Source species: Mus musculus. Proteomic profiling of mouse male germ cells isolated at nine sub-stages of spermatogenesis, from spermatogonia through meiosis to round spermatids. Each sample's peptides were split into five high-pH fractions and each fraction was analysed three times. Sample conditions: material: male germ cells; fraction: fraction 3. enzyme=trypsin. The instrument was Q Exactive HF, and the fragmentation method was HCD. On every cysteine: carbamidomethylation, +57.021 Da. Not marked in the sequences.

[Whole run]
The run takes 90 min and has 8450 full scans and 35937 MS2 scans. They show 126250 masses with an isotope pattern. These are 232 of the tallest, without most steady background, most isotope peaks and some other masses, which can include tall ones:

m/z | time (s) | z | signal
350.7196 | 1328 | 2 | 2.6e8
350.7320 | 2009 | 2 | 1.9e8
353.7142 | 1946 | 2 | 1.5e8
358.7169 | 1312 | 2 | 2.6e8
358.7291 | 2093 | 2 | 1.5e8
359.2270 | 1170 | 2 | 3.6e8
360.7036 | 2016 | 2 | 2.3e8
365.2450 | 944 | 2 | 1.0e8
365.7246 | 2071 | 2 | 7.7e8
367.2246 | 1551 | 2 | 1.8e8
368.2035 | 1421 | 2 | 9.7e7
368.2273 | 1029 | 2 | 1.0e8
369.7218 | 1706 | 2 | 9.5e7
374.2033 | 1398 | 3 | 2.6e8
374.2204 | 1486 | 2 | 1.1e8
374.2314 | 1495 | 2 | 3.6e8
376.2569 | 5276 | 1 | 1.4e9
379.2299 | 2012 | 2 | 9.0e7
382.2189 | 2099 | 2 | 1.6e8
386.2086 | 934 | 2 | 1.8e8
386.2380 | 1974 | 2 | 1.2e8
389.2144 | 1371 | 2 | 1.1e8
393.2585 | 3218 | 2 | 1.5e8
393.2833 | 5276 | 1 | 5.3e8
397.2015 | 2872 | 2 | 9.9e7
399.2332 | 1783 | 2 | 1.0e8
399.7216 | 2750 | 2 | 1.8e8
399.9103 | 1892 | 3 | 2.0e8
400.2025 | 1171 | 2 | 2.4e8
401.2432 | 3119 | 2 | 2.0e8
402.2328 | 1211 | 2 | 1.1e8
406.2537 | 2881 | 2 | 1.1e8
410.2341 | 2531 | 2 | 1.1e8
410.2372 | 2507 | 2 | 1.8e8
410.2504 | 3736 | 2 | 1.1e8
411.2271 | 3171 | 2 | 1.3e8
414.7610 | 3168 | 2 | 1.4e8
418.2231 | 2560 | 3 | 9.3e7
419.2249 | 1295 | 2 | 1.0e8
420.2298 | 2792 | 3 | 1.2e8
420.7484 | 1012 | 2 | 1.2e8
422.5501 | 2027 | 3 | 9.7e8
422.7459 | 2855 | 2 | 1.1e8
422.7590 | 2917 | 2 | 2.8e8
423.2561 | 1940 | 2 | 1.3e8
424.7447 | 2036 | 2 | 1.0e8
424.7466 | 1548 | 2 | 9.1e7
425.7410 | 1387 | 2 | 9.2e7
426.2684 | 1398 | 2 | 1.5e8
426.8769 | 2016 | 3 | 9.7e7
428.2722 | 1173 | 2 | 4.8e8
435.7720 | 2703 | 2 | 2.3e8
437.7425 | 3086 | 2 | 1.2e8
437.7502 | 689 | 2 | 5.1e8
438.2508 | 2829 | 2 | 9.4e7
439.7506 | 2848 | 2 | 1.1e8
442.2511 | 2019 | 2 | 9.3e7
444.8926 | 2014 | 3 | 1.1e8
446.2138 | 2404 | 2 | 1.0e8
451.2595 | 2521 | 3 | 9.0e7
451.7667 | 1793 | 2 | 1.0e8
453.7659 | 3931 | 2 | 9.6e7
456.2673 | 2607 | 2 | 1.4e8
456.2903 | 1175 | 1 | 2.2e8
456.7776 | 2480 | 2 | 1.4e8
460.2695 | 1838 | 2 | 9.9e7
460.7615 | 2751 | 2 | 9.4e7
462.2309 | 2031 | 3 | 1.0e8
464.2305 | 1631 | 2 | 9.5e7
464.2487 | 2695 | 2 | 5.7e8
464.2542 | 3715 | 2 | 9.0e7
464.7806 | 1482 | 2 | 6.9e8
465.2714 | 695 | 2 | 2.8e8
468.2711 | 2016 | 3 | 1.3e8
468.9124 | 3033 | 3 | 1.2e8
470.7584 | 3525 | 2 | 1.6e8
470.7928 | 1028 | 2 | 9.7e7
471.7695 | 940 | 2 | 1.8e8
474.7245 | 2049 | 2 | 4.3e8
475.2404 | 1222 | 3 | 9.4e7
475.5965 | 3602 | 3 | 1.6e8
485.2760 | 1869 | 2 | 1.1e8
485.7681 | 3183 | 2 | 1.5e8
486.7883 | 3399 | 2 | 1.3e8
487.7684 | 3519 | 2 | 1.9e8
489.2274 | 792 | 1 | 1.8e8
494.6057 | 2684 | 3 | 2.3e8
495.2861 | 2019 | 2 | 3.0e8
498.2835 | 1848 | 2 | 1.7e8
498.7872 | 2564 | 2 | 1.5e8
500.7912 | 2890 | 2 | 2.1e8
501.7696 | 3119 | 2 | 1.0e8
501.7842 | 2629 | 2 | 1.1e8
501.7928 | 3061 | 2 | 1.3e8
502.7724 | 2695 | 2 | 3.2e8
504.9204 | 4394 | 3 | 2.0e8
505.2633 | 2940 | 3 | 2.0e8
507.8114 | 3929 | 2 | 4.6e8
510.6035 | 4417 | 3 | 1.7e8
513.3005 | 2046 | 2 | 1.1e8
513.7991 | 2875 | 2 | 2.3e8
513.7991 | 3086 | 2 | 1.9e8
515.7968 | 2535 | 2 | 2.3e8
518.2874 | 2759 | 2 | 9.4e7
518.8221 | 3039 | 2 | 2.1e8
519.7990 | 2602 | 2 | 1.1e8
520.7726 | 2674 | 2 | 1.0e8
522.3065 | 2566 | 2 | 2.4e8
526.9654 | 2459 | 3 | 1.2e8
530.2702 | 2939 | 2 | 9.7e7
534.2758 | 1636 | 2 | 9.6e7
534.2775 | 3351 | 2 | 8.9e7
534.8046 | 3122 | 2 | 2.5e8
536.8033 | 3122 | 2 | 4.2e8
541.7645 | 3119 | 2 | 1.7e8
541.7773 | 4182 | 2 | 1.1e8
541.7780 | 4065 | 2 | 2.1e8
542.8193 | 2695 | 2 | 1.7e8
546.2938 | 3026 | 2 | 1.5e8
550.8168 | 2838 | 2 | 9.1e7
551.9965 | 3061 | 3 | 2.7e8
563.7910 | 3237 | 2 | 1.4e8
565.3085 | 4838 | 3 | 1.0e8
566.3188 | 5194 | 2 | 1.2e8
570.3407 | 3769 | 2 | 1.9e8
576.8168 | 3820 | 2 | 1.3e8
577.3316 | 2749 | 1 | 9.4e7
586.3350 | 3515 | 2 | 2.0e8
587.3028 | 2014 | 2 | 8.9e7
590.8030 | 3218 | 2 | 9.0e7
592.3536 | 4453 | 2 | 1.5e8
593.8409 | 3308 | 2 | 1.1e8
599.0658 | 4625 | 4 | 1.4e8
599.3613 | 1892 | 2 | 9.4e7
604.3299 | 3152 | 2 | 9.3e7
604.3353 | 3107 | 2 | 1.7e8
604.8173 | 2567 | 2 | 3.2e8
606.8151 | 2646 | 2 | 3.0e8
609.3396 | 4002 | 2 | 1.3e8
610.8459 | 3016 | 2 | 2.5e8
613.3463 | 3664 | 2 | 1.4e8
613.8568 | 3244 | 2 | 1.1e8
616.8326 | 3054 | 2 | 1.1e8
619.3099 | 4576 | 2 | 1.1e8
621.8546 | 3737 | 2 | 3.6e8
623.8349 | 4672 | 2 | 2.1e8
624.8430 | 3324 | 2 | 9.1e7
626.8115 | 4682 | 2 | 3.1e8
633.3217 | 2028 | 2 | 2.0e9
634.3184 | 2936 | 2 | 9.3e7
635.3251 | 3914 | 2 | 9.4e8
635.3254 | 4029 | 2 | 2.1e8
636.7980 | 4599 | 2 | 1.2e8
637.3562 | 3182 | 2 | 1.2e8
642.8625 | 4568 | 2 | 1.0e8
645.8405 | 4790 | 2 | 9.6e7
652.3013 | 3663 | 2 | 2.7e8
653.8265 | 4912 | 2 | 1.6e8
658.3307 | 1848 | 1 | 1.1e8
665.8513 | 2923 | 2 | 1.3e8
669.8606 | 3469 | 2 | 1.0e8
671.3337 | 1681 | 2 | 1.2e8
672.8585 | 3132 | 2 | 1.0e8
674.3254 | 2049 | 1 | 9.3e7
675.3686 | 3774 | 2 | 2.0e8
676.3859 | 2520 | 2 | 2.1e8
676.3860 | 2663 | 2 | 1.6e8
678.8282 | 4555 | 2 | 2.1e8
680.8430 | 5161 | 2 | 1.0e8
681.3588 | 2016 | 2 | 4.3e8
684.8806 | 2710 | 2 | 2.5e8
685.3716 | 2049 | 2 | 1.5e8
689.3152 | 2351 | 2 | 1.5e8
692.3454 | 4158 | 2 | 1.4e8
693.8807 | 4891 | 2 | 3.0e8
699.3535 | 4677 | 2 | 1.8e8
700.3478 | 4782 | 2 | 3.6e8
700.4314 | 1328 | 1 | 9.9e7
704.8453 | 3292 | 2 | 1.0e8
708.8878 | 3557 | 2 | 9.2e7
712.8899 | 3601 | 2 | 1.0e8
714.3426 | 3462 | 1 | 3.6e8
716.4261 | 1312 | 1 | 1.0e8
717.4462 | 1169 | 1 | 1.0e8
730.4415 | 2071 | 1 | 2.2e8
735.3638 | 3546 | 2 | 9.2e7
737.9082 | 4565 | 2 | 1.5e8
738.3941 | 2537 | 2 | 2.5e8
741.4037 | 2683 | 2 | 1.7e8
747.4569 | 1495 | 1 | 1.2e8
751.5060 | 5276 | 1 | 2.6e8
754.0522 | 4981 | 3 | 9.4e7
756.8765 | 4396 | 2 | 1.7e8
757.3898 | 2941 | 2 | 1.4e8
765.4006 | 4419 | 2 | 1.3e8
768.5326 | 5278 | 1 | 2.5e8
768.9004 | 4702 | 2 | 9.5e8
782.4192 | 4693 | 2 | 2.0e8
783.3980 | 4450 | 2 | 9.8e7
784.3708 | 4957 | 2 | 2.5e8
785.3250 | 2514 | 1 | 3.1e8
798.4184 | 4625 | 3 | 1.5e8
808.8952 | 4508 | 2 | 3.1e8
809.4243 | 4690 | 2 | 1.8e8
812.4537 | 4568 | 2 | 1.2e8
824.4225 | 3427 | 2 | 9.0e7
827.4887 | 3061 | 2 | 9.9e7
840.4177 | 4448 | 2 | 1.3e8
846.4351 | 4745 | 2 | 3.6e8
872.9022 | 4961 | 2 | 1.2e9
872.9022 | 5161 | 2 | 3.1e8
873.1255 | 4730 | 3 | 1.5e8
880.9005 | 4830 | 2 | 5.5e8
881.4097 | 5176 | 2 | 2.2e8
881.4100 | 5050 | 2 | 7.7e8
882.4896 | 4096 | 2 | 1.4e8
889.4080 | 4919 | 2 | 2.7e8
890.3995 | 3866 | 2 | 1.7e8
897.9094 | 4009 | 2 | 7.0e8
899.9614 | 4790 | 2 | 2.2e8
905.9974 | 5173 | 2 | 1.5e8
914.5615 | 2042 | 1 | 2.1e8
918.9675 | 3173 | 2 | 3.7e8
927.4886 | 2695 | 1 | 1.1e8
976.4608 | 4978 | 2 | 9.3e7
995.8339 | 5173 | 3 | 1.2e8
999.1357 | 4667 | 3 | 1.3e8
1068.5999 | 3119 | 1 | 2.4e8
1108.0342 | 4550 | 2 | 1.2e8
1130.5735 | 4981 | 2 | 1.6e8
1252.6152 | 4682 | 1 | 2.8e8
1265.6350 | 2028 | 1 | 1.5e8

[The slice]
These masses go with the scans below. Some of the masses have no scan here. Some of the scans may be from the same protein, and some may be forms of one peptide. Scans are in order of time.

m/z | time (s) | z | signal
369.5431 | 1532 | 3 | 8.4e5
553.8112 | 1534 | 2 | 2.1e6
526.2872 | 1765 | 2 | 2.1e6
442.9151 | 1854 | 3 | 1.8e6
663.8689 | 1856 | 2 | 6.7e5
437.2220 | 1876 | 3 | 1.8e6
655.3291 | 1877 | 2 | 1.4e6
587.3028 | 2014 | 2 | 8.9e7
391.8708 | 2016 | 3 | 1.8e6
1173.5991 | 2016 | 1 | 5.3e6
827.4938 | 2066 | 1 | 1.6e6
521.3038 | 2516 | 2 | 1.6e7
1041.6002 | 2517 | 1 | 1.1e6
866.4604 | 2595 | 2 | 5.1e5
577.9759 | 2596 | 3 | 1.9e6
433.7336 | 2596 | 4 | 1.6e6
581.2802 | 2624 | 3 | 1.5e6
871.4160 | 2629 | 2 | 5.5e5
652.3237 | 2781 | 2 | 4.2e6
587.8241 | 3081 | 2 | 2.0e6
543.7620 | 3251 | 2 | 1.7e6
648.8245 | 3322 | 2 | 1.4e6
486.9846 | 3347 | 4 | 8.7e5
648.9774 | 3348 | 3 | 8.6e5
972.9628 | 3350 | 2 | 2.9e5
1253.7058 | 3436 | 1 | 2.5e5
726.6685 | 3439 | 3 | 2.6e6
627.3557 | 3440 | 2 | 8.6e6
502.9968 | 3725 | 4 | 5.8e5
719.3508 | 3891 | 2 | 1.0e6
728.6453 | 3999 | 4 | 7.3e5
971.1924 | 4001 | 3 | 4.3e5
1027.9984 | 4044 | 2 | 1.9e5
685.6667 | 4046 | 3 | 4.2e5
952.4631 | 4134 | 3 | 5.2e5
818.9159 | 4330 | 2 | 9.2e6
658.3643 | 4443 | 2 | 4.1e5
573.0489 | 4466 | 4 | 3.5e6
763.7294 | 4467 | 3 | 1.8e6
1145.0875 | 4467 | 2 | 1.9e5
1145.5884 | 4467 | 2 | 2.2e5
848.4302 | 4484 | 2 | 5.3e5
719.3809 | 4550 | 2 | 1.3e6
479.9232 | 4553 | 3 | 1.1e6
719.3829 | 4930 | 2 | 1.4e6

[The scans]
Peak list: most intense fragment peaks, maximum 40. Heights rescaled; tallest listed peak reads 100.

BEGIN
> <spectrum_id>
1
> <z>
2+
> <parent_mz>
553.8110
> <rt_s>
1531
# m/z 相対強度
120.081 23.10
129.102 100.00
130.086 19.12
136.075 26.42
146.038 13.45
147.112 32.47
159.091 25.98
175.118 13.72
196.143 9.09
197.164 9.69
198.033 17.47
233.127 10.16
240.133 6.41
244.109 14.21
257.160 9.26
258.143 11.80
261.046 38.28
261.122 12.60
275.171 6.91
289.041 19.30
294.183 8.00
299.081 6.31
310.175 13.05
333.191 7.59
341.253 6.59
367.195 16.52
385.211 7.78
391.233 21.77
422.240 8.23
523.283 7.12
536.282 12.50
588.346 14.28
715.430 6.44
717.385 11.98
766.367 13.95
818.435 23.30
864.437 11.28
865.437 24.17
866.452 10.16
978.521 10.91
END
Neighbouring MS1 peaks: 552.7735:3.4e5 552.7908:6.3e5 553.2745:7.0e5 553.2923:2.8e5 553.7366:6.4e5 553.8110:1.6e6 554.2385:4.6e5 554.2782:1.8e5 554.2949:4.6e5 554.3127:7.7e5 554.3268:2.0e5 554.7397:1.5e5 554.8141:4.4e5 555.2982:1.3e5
Candidate: KLVNETFQK
Conf.: very strong
Next best: -
Peak labels: 120.081: imm(F); 129.102: y1-H2O; 130.086: y1-NH3; 147.112: y1; 257.160: y2-H2O; 258.143: y2-NH3; 275.171: y2; 341.253: b3; 422.240: y3; 523.283: y4; 766.367: y6; 865.437: y7; 978.521: y8

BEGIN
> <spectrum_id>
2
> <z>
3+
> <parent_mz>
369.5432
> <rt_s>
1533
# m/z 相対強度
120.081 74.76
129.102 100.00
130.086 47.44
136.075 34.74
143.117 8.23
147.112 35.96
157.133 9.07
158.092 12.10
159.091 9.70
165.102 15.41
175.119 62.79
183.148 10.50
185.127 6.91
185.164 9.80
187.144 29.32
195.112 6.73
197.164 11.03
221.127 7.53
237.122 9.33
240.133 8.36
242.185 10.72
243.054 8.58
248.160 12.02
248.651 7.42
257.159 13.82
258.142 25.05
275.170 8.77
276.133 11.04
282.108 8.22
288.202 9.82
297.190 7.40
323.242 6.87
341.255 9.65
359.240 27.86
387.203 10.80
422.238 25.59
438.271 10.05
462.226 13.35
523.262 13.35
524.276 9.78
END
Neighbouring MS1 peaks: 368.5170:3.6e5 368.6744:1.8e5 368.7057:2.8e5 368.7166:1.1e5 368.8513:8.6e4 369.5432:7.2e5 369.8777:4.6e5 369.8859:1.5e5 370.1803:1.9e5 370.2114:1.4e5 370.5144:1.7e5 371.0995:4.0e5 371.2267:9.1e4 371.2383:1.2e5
Same neutral mass as scan 1, in a different charge state and at about the same time. Recurring here: scan 1's b3, y1, y2 and y3.
Candidate: KLVNETFQK
Conf.: very strong
Next best: -
Peak labels: 120.081: imm(F); 129.102: y1-H2O; 130.086: y1-NH3; 147.112: y1; 242.185: b2; 257.159: y2-H2O; 258.142: y2-NH3; 275.170: y2; 323.242: b3-H2O; 341.255: b3; 422.238: y3; 438.271: b4-NH3

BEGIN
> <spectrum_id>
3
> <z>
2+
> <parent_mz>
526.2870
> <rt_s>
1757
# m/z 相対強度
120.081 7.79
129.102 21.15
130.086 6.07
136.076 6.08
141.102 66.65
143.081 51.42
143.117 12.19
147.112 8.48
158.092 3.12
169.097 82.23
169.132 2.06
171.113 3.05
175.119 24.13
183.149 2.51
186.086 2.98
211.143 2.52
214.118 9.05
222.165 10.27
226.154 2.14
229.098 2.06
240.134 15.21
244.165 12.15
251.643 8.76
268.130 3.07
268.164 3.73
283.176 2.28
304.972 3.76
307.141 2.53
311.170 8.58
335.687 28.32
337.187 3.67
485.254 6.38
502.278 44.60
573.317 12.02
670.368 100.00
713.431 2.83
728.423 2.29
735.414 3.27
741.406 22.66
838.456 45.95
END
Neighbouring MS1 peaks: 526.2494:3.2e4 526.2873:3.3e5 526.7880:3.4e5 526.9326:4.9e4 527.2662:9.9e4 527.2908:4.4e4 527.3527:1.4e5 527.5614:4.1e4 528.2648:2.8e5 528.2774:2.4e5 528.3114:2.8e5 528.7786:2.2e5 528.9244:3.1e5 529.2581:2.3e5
Candidate: AAAPAPAPMVR
Conf.: very strong
Next best: -
Peak labels: 141.102: internal AP-CO; 143.081: b2; 158.092: y1-NH3; 169.097: internal AP; 175.119: y1; 214.118: b3; 229.098: internal PM; 240.134: internal AAP; 283.176: a4; 311.170: b4; 335.687: y6++; 337.187: internal APAP; 485.254: y4-NH3; 502.278: y4; 573.317: y5; 670.368: y6; 741.406: y7; 838.456: y8

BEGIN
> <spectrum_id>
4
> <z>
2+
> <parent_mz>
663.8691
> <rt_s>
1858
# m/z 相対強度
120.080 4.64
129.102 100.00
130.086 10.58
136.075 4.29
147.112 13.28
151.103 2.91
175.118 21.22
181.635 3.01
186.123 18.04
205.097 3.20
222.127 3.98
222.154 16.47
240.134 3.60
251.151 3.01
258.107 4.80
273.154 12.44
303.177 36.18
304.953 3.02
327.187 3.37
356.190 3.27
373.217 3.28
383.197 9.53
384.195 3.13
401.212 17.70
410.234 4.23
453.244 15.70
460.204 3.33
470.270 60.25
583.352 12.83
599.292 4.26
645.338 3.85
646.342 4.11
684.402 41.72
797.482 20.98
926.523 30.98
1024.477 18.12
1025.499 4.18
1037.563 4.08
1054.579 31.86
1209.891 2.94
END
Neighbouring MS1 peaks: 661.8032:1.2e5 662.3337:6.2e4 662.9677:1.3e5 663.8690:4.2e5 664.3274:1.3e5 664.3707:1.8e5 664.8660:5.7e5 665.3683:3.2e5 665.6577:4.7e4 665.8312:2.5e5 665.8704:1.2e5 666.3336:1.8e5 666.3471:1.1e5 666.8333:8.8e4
Candidate: SGKQEITLPPTR
Conf.: very strong
Next best: -
Peak labels: 175.118: y1; 186.123: internal GK; 258.107: internal QE; 273.154: b3; 356.190: y3-NH3; 373.217: y3; 383.197: b4-H2O; 401.212: b4; 453.244: y4-NH3; 470.270: y4; 583.352: y5; 684.402: y6; 797.482: y7; 926.523: y8; 1037.563: y9-NH3; 1054.579: y9

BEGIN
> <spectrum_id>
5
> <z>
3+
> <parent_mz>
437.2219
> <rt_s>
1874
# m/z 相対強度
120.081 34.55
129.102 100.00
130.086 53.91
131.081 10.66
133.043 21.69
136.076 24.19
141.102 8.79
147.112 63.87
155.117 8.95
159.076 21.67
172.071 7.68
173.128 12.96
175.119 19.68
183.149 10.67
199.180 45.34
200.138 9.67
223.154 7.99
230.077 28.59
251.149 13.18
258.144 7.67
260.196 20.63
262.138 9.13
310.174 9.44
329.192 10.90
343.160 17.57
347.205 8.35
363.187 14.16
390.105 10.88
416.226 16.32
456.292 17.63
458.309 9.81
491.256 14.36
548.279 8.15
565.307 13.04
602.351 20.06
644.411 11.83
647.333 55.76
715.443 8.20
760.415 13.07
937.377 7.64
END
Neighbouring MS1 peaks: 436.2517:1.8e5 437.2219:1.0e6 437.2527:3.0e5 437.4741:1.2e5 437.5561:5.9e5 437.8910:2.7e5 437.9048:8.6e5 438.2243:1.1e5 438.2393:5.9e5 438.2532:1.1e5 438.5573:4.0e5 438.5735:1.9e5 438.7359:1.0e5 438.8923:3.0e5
Candidate: KFASGGCDNLIK
Conf.: very strong
Next best: -
Peak labels: 120.081: imm(F); 129.102: y1-H2O; 130.086: y1-NH3; 133.043: imm(C(cam)); 147.112: y1; 260.196: y2; 329.192: b3-H2O; 343.160: internal DNL; 347.205: b3; 390.105: internal CDN; 416.226: b4-H2O; 491.256: b5; 548.279: b6; 602.351: y5; 937.377: b9

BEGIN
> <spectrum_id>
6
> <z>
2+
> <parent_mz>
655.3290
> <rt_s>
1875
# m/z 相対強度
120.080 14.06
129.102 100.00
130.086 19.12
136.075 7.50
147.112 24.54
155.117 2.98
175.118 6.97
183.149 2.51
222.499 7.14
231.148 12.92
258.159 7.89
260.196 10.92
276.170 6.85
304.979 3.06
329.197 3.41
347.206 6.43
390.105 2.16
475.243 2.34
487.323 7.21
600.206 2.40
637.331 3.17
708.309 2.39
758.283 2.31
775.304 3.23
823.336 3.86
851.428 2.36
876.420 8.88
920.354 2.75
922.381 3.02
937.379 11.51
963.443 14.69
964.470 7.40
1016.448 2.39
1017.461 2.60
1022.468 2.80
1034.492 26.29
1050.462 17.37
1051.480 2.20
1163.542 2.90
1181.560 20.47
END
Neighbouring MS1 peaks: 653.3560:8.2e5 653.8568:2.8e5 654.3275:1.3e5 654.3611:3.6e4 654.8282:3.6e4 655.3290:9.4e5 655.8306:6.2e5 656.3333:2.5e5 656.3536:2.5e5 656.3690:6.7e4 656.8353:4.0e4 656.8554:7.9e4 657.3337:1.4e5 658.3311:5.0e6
Same neutral mass as scan 5, at another charge and at about the same time. Shared peaks include that scan's b3, b9, y1 and y2.
Candidate: KFASGGCDNLIK
Conf.: very strong
Next best: -
Peak labels: 120.080: imm(F); 129.102: y1-H2O; 130.086: y1-NH3; 147.112: y1; 258.159: b2-H2O; 260.196: y2; 276.170: b2; 329.197: b3-H2O; 347.206: b3; 390.105: internal CDN; 487.323: y4; 708.309: b7; 823.336: b8; 876.420: y8; 920.354: b9-NH3; 937.379: b9; 963.443: y9; 1017.461: y10-NH3; 1022.468: a10; 1034.492: y10; 1050.462: b10; 1163.542: b11; 1181.560: y11

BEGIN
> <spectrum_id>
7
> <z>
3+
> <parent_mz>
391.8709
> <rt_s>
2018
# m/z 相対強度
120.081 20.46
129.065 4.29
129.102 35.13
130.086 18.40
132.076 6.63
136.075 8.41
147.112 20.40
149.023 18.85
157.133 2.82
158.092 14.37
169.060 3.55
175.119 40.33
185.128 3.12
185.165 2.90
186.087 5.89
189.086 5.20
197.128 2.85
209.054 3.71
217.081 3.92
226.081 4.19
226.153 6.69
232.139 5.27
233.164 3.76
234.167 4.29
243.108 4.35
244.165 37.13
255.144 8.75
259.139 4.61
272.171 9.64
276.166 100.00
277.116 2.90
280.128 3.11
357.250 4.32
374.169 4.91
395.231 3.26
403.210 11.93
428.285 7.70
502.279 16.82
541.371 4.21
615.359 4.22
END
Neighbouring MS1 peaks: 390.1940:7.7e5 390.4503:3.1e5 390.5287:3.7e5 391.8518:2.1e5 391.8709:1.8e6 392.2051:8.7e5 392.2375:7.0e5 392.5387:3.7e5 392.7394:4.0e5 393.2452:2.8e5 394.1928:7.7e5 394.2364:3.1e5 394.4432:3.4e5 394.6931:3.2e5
Candidate: GQTSGQIVMPR
Conf.: very strong
Next best: -
Peak labels: 158.092: a2; 169.060: b2-NH3; 175.119: y1; 186.087: b2; 255.144: y2-NH3; 259.139: a3; 272.171: y2; 374.169: b4; 403.210: y3; 502.279: y4; 615.359: y5

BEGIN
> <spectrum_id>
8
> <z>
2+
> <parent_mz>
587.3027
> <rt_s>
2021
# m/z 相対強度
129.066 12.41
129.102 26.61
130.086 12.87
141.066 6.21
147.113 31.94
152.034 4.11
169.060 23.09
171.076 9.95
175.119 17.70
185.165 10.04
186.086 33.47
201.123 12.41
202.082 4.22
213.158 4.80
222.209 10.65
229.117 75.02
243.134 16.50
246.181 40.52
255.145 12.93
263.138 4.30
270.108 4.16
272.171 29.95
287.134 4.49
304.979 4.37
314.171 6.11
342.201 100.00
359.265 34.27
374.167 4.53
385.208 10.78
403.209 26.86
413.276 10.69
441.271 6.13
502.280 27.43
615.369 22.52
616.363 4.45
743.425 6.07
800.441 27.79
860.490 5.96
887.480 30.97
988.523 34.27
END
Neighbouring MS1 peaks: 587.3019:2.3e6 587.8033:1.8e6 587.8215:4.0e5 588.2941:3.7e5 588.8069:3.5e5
The same neutral mass as scan 7, at another charge and at about the same time. Recurring here: that scan's b2, b4, y1, y2, y3, y4 and y5.
Candidate: GQTSGQIVMPR
Conf.: very strong
Next best: -
Peak labels: 169.060: b2-NH3; 175.119: y1; 186.086: b2; 255.145: y2-NH3; 270.108: b3-NH3; 272.171: y2; 287.134: b3; 374.167: b4; 403.209: y3; 502.280: y4; 615.369: y5; 743.425: y6; 800.441: y7; 887.480: y8; 988.523: y9

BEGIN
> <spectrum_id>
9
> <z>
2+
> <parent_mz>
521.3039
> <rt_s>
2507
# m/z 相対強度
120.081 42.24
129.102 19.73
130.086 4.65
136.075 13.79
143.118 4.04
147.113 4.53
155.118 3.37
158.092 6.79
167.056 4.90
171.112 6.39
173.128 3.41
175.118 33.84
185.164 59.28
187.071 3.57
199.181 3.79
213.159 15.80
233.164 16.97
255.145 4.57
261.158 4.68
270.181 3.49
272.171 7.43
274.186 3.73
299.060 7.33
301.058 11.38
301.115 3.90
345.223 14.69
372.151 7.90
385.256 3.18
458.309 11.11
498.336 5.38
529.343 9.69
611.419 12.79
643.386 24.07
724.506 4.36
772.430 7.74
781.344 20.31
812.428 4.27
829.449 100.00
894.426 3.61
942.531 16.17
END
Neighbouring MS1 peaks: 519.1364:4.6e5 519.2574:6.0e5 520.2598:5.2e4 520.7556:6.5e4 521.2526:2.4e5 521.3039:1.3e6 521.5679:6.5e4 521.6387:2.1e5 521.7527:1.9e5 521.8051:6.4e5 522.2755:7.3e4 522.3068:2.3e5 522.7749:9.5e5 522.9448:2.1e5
Candidate: VLGENAIAVR
Conf.: very strong
Next best: -
Peak labels: 143.118: internal LG-CO; 158.092: y1-NH3; 171.112: internal LG; 175.118: y1; 185.164: a2; 187.071: internal GE; 213.159: b2; 270.181: b3; 274.186: y2; 301.115: internal GEN; 345.223: y3; 372.151: internal GENA; 458.309: y4; 529.343: y5; 643.386: y6; 772.430: y7; 812.428: y8-NH3; 829.449: y8; 942.531: y9

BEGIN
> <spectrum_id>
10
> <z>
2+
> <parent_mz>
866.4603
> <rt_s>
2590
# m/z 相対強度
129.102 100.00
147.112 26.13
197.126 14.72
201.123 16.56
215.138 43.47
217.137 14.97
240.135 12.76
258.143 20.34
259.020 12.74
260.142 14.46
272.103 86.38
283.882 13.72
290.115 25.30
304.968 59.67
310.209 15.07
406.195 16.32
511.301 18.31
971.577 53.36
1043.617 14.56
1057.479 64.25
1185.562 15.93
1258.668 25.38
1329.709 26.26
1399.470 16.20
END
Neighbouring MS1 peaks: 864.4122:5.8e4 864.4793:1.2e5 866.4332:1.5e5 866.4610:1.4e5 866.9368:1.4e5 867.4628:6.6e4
Candidate: GTMIASEAPLLHHQVK
Conf.: strong
Next best: -
Peak labels: 129.102: y1-H2O; 147.112: y1; 272.103: b3-H2O; 290.115: b3; 511.301: y4; 971.577: y8; 1258.668: y11; 1329.709: y12

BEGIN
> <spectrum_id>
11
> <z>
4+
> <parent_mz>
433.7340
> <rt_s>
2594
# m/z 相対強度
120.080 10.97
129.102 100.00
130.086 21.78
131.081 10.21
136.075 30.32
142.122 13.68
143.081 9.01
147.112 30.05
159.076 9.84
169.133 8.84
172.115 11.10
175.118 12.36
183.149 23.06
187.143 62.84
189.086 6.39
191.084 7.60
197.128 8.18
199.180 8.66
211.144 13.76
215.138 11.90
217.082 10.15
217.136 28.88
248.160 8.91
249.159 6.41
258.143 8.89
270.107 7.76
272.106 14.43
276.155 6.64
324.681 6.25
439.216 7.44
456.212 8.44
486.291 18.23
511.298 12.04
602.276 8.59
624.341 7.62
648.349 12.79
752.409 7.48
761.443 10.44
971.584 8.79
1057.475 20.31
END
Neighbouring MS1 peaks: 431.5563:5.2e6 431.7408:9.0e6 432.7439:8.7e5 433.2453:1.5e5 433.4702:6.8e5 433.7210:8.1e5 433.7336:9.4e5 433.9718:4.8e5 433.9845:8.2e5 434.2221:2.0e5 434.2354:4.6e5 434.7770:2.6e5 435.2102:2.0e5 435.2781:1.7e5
The same neutral mass as scan 10, in a different charge state and at about the same time. Recurring here: that scan's y1, y4 and y8.
Candidate: GTMIASEAPLLHHQVK
Conf.: strong
Next best: -
Peak labels: 129.102: y1-H2O; 130.086: y1-NH3; 131.081: a2; 147.112: y1; 159.076: b2; 272.106: b3-H2O; 324.681: y5++; 486.291: y8++; 511.298: y4; 648.349: y5; 761.443: y6; 971.584: y8

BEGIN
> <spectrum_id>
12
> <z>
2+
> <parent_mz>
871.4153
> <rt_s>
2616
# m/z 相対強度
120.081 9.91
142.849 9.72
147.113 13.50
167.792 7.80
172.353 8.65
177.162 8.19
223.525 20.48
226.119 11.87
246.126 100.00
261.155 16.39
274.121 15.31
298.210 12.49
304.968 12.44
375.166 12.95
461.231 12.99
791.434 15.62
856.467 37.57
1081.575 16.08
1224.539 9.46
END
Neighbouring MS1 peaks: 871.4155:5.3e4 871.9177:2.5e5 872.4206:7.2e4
Candidate: CLTDGNPQPHFTINK
Conf.: strong
Next best: -
Peak labels: 120.081: imm(F); 147.113: y1; 226.119: internal PQ; 246.126: a2; 261.155: y2; 274.121: b2; 375.166: b3; 856.467: y7; 1081.575: y9

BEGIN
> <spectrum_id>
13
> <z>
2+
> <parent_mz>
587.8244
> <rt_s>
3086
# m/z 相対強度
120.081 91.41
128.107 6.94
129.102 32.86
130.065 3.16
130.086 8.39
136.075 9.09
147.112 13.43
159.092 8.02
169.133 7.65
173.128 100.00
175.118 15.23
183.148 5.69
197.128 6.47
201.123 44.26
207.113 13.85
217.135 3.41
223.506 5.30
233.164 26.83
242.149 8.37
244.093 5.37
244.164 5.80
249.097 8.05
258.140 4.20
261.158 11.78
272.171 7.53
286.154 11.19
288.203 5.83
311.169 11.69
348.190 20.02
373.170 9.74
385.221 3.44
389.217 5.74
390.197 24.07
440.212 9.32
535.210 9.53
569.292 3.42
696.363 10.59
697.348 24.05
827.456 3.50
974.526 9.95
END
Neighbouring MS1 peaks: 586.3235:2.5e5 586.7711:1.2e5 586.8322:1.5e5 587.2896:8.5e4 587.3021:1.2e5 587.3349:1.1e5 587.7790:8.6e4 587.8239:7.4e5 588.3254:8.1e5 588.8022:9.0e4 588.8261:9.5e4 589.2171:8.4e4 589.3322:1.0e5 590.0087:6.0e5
Candidate: SIFLQPVNEK
Conf.: strong
Next best: -
Peak labels: 120.081: imm(F); 129.102: y1-H2O; 130.086: y1-NH3; 147.112: y1; 169.133: internal PV-CO; 173.128: a2; 197.128: internal PV; 201.123: b2; 233.164: internal IF-CO; 242.149: internal LQ; 244.093: internal NE; 258.140: y2-H2O; 261.158: internal IF; 311.169: internal PVN; 348.190: b3; 373.170: y3-NH3; 389.217: internal FLQ; 390.197: y3; 440.212: internal PVNE; 569.292: y5-NH3; 696.363: y6-H2O; 697.348: y6-NH3; 827.456: y7; 974.526: y8

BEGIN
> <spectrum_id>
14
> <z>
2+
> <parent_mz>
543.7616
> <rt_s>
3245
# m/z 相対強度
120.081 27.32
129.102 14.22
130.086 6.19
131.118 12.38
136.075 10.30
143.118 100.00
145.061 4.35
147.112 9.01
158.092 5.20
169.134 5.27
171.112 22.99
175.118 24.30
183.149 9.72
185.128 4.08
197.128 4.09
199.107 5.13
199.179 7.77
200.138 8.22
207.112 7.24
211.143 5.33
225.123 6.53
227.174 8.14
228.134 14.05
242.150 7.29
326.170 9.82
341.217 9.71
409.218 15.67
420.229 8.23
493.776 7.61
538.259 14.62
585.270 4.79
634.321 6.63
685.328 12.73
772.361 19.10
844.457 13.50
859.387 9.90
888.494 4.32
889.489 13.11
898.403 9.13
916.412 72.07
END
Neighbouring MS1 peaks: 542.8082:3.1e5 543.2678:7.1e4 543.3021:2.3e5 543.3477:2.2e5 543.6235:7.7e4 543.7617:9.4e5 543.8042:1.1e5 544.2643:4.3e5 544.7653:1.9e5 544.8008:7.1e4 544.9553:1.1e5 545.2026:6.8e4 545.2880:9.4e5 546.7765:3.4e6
Candidate: GIGSSFESFR
Conf.: very strong
Next best: -
Peak labels: 120.081: imm(F); 143.118: a2; 145.061: internal GS; 158.092: y1-NH3; 171.112: b2; 175.118: y1; 200.138: a3; 228.134: b3; 409.218: y3; 538.259: y4; 685.328: y5; 772.361: y6; 859.387: y7; 898.403: y8-H2O; 916.412: y8

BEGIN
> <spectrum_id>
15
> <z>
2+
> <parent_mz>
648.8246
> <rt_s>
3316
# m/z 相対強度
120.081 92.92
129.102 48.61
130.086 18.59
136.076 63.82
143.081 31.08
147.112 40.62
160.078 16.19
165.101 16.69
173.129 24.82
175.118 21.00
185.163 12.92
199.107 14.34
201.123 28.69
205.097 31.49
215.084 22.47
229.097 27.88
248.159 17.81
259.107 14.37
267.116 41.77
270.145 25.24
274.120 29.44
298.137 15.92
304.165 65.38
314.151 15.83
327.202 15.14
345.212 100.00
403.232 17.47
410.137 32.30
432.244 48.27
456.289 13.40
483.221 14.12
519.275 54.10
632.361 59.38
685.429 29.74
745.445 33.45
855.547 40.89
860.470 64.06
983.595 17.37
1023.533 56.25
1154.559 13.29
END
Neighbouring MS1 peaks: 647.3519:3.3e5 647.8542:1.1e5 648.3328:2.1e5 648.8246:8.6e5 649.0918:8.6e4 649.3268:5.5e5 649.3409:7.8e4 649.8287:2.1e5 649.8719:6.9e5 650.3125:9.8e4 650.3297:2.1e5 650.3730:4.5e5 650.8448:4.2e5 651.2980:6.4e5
Candidate: AAMYDIISSPTK
Conf.: very strong
Next best: -
Peak labels: 129.102: y1-H2O; 130.086: y1-NH3; 136.076: imm(Y); 143.081: b2; 147.112: y1; 173.129: internal IS-CO; 199.107: internal PT; 201.123: internal IS; 248.159: y2; 274.120: b3; 327.202: y3-H2O; 345.212: y3; 410.137: internal MYD; 432.244: y4; 519.275: y5; 632.361: y6; 745.445: y7; 860.470: y8; 1023.533: y9; 1154.559: y10

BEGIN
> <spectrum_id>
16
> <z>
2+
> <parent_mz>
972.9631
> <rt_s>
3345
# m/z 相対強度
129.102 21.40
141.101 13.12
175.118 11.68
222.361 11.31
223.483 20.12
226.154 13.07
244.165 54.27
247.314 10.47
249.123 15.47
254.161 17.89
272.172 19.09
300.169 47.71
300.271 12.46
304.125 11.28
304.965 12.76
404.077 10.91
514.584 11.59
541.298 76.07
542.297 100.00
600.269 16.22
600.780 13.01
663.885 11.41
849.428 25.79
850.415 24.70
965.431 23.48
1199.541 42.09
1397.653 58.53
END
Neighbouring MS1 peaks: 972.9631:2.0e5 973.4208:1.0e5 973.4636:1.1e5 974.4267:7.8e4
Candidate: LWFTPTPHN[Deamidated]DKEAMTR
Conf.: strong
Next best: -
Peak labels: 175.118: y1; 272.172: a2; 300.169: b2; 600.269: y10++; 965.431: y8; 1199.541: y10; 1397.653: y12

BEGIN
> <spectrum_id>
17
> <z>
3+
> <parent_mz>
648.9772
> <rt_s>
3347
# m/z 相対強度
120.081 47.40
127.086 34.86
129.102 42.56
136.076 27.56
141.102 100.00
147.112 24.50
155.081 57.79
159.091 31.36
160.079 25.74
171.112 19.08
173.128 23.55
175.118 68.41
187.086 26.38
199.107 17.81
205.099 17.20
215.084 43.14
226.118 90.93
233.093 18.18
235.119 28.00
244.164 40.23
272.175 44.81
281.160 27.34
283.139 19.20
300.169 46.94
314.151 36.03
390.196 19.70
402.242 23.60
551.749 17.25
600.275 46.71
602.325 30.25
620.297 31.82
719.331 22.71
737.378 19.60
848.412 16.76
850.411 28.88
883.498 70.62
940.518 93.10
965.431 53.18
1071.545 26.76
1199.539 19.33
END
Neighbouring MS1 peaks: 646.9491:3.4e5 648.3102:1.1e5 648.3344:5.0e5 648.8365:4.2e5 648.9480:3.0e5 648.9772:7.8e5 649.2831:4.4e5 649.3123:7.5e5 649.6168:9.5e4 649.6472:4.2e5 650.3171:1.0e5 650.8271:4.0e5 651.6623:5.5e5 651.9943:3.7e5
Same neutral mass as scan 16, in a different charge state and at about the same time. Recurring here: scan 16's b2, y1, y8, y10 and y10++.
Candidate: LWFTPTPHN[Deamidated]DKEAMTR
Conf.: strong
Next best: -
Peak labels: 120.081: imm(F); 159.091: imm(W); 175.118: y1; 272.175: a2; 300.169: b2; 551.749: y9++; 600.275: y10++; 850.411: y7; 965.431: y8; 1199.539: y10

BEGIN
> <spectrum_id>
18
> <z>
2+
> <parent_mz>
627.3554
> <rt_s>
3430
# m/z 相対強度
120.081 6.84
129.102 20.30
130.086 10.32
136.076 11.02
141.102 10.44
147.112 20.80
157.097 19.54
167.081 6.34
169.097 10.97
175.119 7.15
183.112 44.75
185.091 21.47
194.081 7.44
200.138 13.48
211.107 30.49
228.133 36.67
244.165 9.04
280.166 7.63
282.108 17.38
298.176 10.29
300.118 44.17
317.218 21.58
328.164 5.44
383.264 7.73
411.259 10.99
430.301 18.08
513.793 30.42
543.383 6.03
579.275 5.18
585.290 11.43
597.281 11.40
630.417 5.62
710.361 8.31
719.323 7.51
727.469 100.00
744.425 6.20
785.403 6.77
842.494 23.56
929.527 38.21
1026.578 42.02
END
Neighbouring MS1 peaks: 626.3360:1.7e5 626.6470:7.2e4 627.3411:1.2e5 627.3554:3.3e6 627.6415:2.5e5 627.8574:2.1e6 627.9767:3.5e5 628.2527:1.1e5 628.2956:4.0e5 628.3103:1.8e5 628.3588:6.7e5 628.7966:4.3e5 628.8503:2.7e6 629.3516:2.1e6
Candidate: LNPSDPSLIGLK
Conf.: very strong
Next best: -
Peak labels: 129.102: y1-H2O; 130.086: y1-NH3; 147.112: y1; 157.097: internal PS-CO; 167.081: internal PS-H2O; 185.091: internal PS; 200.138: a2; 211.107: b2-NH3; 228.133: b2; 280.166: internal PSL-H2O; 282.108: internal PSD-H2O; 298.176: internal PSL; 300.118: internal PSD; 317.218: y3; 411.259: internal PSLI; 430.301: y4; 513.793: y10++; 543.383: y5; 597.281: internal PSDPSL; 630.417: y6; 727.469: y7; 842.494: y8; 929.527: y9; 1026.578: y10

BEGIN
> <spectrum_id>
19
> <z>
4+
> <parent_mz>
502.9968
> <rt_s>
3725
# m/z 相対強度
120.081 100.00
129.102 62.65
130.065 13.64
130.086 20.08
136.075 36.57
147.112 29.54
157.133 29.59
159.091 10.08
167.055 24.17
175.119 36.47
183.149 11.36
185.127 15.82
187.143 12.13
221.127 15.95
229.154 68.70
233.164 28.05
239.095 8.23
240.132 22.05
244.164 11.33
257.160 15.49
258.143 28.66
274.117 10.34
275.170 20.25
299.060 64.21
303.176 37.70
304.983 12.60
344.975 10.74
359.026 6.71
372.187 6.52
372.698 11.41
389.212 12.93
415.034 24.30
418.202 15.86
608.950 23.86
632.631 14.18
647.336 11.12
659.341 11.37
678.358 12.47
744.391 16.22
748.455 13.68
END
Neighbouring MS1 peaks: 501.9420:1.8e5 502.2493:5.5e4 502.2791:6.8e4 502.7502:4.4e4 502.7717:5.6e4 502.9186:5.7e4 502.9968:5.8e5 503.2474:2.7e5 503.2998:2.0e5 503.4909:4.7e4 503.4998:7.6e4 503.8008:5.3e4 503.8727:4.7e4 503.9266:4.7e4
Candidate: LASTLVHLGEYQAAVDGAR + a calcium ion in place of two protons (+37.947 Da) (site open)
Conf.: weak
Next best: -
Peak labels: 136.075: imm(Y); 157.133: a2; 175.119: y1; 185.127: b2; 244.164: a3; 303.176: y3; 418.202: y4; 608.950: y17+++; 632.631: y18+++; 659.341: y7

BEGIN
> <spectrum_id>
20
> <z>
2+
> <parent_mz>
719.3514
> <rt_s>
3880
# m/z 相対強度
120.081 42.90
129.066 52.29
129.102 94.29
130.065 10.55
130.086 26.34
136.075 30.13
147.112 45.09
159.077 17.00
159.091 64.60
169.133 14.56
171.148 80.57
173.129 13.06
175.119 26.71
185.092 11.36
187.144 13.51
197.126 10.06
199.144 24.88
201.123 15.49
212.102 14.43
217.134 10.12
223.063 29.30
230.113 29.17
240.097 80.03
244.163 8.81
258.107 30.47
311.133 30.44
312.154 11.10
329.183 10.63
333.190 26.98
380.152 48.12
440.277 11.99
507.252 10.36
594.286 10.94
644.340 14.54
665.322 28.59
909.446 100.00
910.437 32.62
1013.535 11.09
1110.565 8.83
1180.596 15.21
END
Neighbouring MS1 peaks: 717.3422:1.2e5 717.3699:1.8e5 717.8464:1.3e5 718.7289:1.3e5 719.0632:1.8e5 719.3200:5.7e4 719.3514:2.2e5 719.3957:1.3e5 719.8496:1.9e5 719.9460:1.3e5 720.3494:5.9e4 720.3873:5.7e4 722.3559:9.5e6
Candidate: EQASLPFASSSWK
Conf.: very strong
Next best: -
Peak labels: 120.081: imm(F); 129.102: y1-H2O; 130.086: y1-NH3; 147.112: y1; 159.077: internal AS; 159.091: imm(W); 173.129: internal SL-CO; 201.123: internal SL; 230.113: a2; 240.097: b2-H2O; 258.107: b2; 311.133: b3-H2O; 333.190: y2; 507.252: y4; 594.286: y5; 665.322: y6; 909.446: y8; 1180.596: y11

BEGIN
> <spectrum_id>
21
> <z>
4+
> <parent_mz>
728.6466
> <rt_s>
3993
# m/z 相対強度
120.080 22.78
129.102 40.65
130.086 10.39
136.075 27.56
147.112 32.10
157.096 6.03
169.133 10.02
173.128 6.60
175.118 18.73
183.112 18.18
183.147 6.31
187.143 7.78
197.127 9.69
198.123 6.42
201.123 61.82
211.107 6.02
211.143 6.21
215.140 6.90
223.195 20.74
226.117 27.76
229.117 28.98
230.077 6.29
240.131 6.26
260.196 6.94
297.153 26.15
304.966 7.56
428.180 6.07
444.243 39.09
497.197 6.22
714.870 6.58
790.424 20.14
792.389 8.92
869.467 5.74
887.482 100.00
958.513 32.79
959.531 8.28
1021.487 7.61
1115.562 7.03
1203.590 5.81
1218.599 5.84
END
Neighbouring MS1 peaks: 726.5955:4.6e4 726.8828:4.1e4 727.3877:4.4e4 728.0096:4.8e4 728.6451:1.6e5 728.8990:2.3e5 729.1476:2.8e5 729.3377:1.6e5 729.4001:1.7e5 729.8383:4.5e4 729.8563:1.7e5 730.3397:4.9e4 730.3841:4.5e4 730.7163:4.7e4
Candidate: EVLPIHSEDISKPVPQALAPSDQSLLK
Conf.: strong
Next best: -
Peak labels: 129.102: y1-H2O; 130.086: y1-NH3; 147.112: y1; 169.133: internal PV-CO; 183.147: internal LP-CO; 187.143: y3++; 197.127: internal PV; 198.123: internal PQ-CO; 201.123: a2; 211.107: b2-H2O; 211.143: internal LP; 226.117: internal PQ; 229.117: b2; 260.196: y2; 297.153: internal PQA; 444.243: y8++; 714.870: b13-NH3++; 790.424: y7; 869.467: y8-H2O; 887.482: y8; 958.513: y9; 1115.562: b10-H2O

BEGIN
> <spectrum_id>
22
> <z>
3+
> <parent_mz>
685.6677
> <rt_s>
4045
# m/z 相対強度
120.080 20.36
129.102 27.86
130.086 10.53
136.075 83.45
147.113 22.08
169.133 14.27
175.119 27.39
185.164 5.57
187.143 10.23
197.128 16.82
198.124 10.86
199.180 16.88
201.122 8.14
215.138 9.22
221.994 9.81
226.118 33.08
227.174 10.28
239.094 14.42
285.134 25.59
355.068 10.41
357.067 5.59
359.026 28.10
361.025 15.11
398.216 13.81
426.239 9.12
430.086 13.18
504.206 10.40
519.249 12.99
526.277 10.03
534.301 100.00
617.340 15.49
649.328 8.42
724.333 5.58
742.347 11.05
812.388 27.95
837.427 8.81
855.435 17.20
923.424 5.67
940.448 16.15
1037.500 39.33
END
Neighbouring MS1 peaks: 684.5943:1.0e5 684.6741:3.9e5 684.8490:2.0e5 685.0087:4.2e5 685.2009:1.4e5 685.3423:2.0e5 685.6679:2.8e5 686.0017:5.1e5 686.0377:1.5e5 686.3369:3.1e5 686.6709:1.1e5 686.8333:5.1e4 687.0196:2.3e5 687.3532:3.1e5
Candidate: FHLQN[Deamidated]TLYPQYDPVYR
Conf.: strong
Next best: -
Peak labels: 120.080: imm(F); 136.075: imm(Y); 169.133: internal PV-CO; 175.119: y1; 187.143: internal TL-CO; 197.128: internal PV; 198.124: internal PQ-CO; 215.138: internal TL; 226.118: internal PQ; 285.134: b2; 398.216: b3; 504.206: internal PQYD; 519.249: y8++; 526.277: b4; 534.301: y4; 649.328: y5; 724.333: b6-H2O; 742.347: b6; 812.388: y6; 837.427: b7-H2O; 855.435: b7; 923.424: y7-NH3; 940.448: y7; 1037.500: y8

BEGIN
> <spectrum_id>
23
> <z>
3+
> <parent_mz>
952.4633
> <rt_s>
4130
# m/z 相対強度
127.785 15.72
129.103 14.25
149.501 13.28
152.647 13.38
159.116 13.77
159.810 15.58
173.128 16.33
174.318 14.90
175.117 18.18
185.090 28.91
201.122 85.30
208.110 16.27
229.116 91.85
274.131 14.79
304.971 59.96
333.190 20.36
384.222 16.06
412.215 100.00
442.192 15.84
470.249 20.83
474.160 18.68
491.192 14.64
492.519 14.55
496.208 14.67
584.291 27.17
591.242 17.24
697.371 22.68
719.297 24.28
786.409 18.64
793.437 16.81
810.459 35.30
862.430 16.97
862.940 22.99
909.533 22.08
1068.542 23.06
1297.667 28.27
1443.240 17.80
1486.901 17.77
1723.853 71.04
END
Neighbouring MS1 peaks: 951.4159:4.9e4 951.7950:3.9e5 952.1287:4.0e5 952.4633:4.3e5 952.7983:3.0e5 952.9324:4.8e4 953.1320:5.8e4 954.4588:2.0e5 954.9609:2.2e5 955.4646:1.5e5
Candidate: VEGSSMQPSLNPGGSQSSDVVLLNHWK picked at isotope +2
Conf.: strong
Next best: -
Peak labels: 129.103: y1-H2O; 185.090: internal PS; 201.122: a2; 229.116: b2; 333.190: y2; 412.215: internal PSLN; 442.192: b5-H2O; 470.249: y3; 584.291: y4; 591.242: b6; 697.371: y5; 719.297: b7; 793.437: y6-NH3; 810.459: y6; 862.430: y16++; 909.533: y7; 1297.667: y11; 1723.853: y16

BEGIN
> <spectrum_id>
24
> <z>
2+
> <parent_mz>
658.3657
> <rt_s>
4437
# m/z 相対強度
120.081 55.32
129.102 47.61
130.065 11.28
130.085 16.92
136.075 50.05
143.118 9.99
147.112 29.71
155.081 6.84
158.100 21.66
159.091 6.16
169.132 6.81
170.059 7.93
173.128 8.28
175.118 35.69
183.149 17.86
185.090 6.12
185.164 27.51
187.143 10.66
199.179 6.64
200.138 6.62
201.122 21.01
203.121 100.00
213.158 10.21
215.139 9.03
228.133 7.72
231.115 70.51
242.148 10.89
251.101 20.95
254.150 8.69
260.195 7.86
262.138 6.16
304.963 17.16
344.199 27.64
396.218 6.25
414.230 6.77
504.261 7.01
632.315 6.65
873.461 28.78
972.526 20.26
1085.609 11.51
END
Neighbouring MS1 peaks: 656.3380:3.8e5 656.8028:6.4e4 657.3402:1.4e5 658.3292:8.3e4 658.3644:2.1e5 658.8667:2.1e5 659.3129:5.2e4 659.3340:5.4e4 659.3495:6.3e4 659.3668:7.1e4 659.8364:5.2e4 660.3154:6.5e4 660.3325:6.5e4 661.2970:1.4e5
Candidate: MVLVLQQLEDK
Conf.: very strong
Next best: -
Peak labels: 129.102: y1-H2O; 130.085: y1-NH3; 147.112: y1; 185.164: internal VL-CO; 203.121: a2; 213.158: internal VL; 231.115: b2; 242.148: internal LQ; 262.138: y2; 344.199: b3; 504.261: y4; 632.315: y5; 873.461: y7; 972.526: y8; 1085.609: y9

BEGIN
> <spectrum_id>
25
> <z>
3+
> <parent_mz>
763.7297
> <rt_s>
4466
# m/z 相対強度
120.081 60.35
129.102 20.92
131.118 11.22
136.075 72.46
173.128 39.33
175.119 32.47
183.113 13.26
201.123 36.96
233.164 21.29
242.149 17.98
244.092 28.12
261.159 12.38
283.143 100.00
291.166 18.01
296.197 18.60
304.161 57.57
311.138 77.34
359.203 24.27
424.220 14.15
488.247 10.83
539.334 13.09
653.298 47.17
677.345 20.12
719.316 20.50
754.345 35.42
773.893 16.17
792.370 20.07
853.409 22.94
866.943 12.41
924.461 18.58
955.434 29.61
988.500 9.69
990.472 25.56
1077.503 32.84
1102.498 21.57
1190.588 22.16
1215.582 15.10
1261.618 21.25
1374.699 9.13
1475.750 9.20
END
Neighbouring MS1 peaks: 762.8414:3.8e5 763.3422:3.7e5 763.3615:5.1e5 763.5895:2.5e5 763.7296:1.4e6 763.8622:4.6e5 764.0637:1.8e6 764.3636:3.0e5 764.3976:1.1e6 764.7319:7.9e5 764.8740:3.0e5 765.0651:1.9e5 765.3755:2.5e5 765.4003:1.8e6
Candidate: LSLQDSVATLALSHVTPHDER
Conf.: very strong
Next best: -
Peak labels: 173.128: a2; 175.119: y1; 183.113: b2-H2O; 201.123: b2; 242.149: internal LQ; 244.092: internal QD; 296.197: b3-H2O; 304.161: y2; 653.298: y5; 754.345: y6; 773.893: y14++; 853.409: y7; 866.943: y16++; 924.461: y17++; 988.500: y18++; 990.472: y8; 1077.503: y9; 1190.588: y10; 1261.618: y11; 1374.699: y12; 1475.750: y13

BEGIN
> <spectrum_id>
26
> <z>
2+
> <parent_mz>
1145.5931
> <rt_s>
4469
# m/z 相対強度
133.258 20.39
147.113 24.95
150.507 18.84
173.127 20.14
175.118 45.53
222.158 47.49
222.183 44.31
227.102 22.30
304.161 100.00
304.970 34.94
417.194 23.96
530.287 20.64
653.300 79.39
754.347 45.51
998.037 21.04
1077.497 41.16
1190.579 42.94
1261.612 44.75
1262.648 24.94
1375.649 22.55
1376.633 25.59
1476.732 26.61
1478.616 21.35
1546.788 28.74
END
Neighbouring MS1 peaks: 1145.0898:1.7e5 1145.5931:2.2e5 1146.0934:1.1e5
Candidate: LSLQDSVATLALSHVTPHDER picked at isotope +1
Conf.: strong
Next best: -
Peak labels: 173.127: a2; 175.118: y1; 304.161: y2; 653.300: y5; 754.347: y6; 1077.497: y9; 1190.579: y10; 1261.612: y11; 1546.788: y14

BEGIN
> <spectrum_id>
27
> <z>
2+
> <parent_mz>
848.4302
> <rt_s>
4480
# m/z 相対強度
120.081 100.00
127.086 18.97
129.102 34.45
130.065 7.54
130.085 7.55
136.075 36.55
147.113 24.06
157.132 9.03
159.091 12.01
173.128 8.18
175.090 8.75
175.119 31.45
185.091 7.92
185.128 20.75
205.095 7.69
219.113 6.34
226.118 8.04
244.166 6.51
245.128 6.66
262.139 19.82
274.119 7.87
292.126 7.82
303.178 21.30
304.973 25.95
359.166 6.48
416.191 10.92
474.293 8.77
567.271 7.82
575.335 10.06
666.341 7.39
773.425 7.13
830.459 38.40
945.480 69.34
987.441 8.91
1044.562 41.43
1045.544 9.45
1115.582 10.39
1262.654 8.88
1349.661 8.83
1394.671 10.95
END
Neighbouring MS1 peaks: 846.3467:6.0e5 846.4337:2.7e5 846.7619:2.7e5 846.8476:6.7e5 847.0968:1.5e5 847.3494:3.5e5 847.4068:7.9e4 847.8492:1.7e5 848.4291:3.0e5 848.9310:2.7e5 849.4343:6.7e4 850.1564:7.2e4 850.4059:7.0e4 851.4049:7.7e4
Candidate: AAFGSFAVN[Deamidated]GPTTLVDK
Conf.: very strong
Next best: -
Peak labels: 120.081: imm(F); 129.102: y1-H2O; 130.085: y1-NH3; 147.113: y1; 205.095: internal FG; 219.113: internal AF; 262.139: y2; 274.119: internal FGS-H2O; 292.126: internal FGS; 416.191: b5-H2O; 474.293: y4; 575.335: y5; 666.341: y13-H2O++; 773.425: y7; 830.459: y8; 945.480: y9; 1044.562: y10; 1115.582: y11; 1262.654: y12; 1349.661: y13

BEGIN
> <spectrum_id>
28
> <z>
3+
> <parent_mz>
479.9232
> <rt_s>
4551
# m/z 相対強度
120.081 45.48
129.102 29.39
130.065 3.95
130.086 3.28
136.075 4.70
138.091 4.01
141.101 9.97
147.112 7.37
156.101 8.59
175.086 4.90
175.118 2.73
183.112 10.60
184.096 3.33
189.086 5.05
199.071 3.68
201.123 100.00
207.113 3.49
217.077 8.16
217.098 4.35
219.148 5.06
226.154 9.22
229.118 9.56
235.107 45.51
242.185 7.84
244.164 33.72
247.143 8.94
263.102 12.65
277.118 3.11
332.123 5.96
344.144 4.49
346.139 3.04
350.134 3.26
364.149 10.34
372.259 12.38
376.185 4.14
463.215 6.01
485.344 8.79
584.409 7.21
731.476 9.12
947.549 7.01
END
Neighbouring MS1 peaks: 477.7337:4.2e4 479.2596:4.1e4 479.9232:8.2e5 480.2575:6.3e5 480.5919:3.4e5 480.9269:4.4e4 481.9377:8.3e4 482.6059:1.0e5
Candidate: DLDFSEFVIKPK
Conf.: very strong
Next best: -
Peak labels: 120.081: imm(F); 129.102: y1-H2O; 130.086: y1-NH3; 147.112: y1; 201.123: a2; 207.113: internal FS-CO; 217.098: internal FS-H2O; 219.148: internal FV-CO; 226.154: y2-H2O; 229.118: b2; 235.107: internal FS; 242.185: internal IK; 244.164: y2; 247.143: internal FV; 263.102: internal DF; 277.118: internal EF; 332.123: internal DFS-H2O; 344.144: b3; 346.139: internal FSE-H2O; 350.134: internal DFS; 364.149: internal FSE; 372.259: y3; 376.185: internal LDF; 463.215: internal LDFS; 485.344: y4; 584.409: y5; 731.476: y6; 947.549: y8

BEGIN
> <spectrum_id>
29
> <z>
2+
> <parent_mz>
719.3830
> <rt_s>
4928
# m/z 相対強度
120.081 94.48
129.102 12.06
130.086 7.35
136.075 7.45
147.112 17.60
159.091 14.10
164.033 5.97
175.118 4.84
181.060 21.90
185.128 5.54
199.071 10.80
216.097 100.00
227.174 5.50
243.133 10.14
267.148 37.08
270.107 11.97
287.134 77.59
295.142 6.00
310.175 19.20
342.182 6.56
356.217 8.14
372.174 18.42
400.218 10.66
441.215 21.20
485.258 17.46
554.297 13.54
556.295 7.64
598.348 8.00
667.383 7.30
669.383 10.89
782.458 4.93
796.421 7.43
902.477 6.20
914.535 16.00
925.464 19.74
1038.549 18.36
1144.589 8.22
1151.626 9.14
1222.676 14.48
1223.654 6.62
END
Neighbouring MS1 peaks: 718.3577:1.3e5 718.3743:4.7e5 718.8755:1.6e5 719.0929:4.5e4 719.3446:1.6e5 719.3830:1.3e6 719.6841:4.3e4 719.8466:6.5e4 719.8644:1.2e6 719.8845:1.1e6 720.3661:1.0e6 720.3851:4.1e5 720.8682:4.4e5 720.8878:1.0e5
Candidate: SQALIEELLMYK
Conf.: very strong
Next best: -
Peak labels: 129.102: y1-H2O; 130.086: y1-NH3; 136.075: imm(Y); 147.112: y1; 185.128: internal AL; 199.071: b2-NH3; 216.097: b2; 227.174: internal LI; 243.133: internal IE; 270.107: b3-NH3; 287.134: b3; 310.175: y2; 356.217: internal LIE; 372.174: internal IEE; 400.218: b4; 441.215: y3; 485.258: internal LIEE; 554.297: y4; 667.383: y5; 796.421: y6; 925.464: y7; 1038.549: y8; 1151.626: y9; 1222.676: y10

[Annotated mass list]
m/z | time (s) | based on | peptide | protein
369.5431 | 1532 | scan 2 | KLVNETFQK | Nipbl
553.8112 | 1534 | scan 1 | KLVNETFQK | Nipbl
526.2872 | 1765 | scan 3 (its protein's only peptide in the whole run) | AAAPAPAPMVR | Ino80b (rests on one peptide)
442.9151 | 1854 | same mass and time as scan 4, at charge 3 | SGKQEITLPPTR | Mcam
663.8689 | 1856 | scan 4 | SGKQEITLPPTR | Mcam
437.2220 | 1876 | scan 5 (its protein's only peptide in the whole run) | KFASGGCDNLIK | Sec13 (rests on one peptide)
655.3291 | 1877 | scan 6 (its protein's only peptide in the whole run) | KFASGGCDNLIK | Sec13 (rests on one peptide)
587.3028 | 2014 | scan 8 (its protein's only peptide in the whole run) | GQTSGQIVMPR | Itpa (rests on one peptide)
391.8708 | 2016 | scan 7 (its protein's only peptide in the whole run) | GQTSGQIVMPR | Itpa (rests on one peptide)
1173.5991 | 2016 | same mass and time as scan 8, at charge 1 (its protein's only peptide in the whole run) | GQTSGQIVMPR | Itpa (rests on one peptide)
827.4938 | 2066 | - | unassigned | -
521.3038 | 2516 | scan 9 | VLGENAIAVR | Nipbl
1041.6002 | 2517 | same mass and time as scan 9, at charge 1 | VLGENAIAVR | Nipbl
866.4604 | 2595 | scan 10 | GTMIASEAPLLHHQVK | Mrpl24
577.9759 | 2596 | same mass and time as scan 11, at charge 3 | GTMIASEAPLLHHQVK | Mrpl24
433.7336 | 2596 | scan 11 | GTMIASEAPLLHHQVK | Mrpl24
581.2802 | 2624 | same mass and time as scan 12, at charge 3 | CLTDGNPQPHFTINK | Mcam
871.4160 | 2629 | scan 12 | CLTDGNPQPHFTINK | Mcam
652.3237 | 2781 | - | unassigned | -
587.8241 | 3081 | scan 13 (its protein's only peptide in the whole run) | SIFLQPVNEK | Zfyve16 (rests on one peptide)
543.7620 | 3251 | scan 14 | GIGSSFESFR | Phrf1
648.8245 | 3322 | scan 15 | AAMYDIISSPTK | Nipbl
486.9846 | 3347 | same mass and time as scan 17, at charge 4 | LWFTPTPHN[Deamidated]DKEAMTR | Nipbl
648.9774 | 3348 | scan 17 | LWFTPTPHN[Deamidated]DKEAMTR | Nipbl
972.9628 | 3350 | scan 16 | LWFTPTPHN[Deamidated]DKEAMTR | Nipbl
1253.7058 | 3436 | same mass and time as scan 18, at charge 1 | LNPSDPSLIGLK | Ddx20
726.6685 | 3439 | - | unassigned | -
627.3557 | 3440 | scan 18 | LNPSDPSLIGLK | Ddx20
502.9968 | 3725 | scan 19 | LASTLVHLGEYQAAVDGAR + a calcium ion in place of two protons (+37.947 Da) (site open) (only a guess) | Cltc, if the peptide is right
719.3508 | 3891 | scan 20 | EQASLPFASSSWK | Heatr6
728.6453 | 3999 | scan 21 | EVLPIHSEDISKPVPQALAPSDQSLLK | Phrf1
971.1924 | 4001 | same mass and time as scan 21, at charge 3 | EVLPIHSEDISKPVPQALAPSDQSLLK | Phrf1
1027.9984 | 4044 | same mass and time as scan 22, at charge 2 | FHLQN[Deamidated]TLYPQYDPVYR | Nipbl
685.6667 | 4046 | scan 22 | FHLQN[Deamidated]TLYPQYDPVYR | Nipbl
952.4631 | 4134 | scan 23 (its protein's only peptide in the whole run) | VEGSSMQPSLNPGGSQSSDVVLLNHWK picked at isotope +2 | Immp2l (rests on one peptide)
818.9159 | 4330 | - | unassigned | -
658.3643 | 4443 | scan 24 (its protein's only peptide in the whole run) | MVLVLQQLEDK | Gstt2 (rests on one peptide)
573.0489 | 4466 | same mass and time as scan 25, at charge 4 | LSLQDSVATLALSHVTPHDER | Mcam
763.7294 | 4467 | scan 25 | LSLQDSVATLALSHVTPHDER | Mcam
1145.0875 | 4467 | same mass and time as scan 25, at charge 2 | LSLQDSVATLALSHVTPHDER | Mcam
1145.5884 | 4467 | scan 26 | LSLQDSVATLALSHVTPHDER picked at isotope +1 | Mcam
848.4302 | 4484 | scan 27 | AAFGSFAVN[Deamidated]GPTTLVDK | Nup50
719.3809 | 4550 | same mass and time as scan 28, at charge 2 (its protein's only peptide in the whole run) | DLDFSEFVIKPK | Usp11 (rests on one peptide)
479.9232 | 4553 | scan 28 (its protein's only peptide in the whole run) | DLDFSEFVIKPK | Usp11 (rests on one peptide)
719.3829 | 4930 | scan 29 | SQALIEELLMYK | Rprd2

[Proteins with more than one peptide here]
- Scans 1, 2, 9, 15, 16, 17 and 22: 5 peptides of Nipped-B-like protein (Nipbl, Q6KCD5). These scans cover residues 342-353, 1336-1351, 1774-1783 and 1898-1922 of its 2798 residues.
- Scans 4, 12, 25 and 26: 3 peptides of Cell surface glycoprotein MUC18 (Mcam, Q8R2Y2). These scans cover residues 94-114, 274-288 and 595-606 of its 648 residues.
- Scans 14 and 21: 2 peptides of PHD and RING finger domain-containing protein 1 (Phrf1, A6H619). These scans cover residues 769-778 and 1330-1356 of its 1682 residues.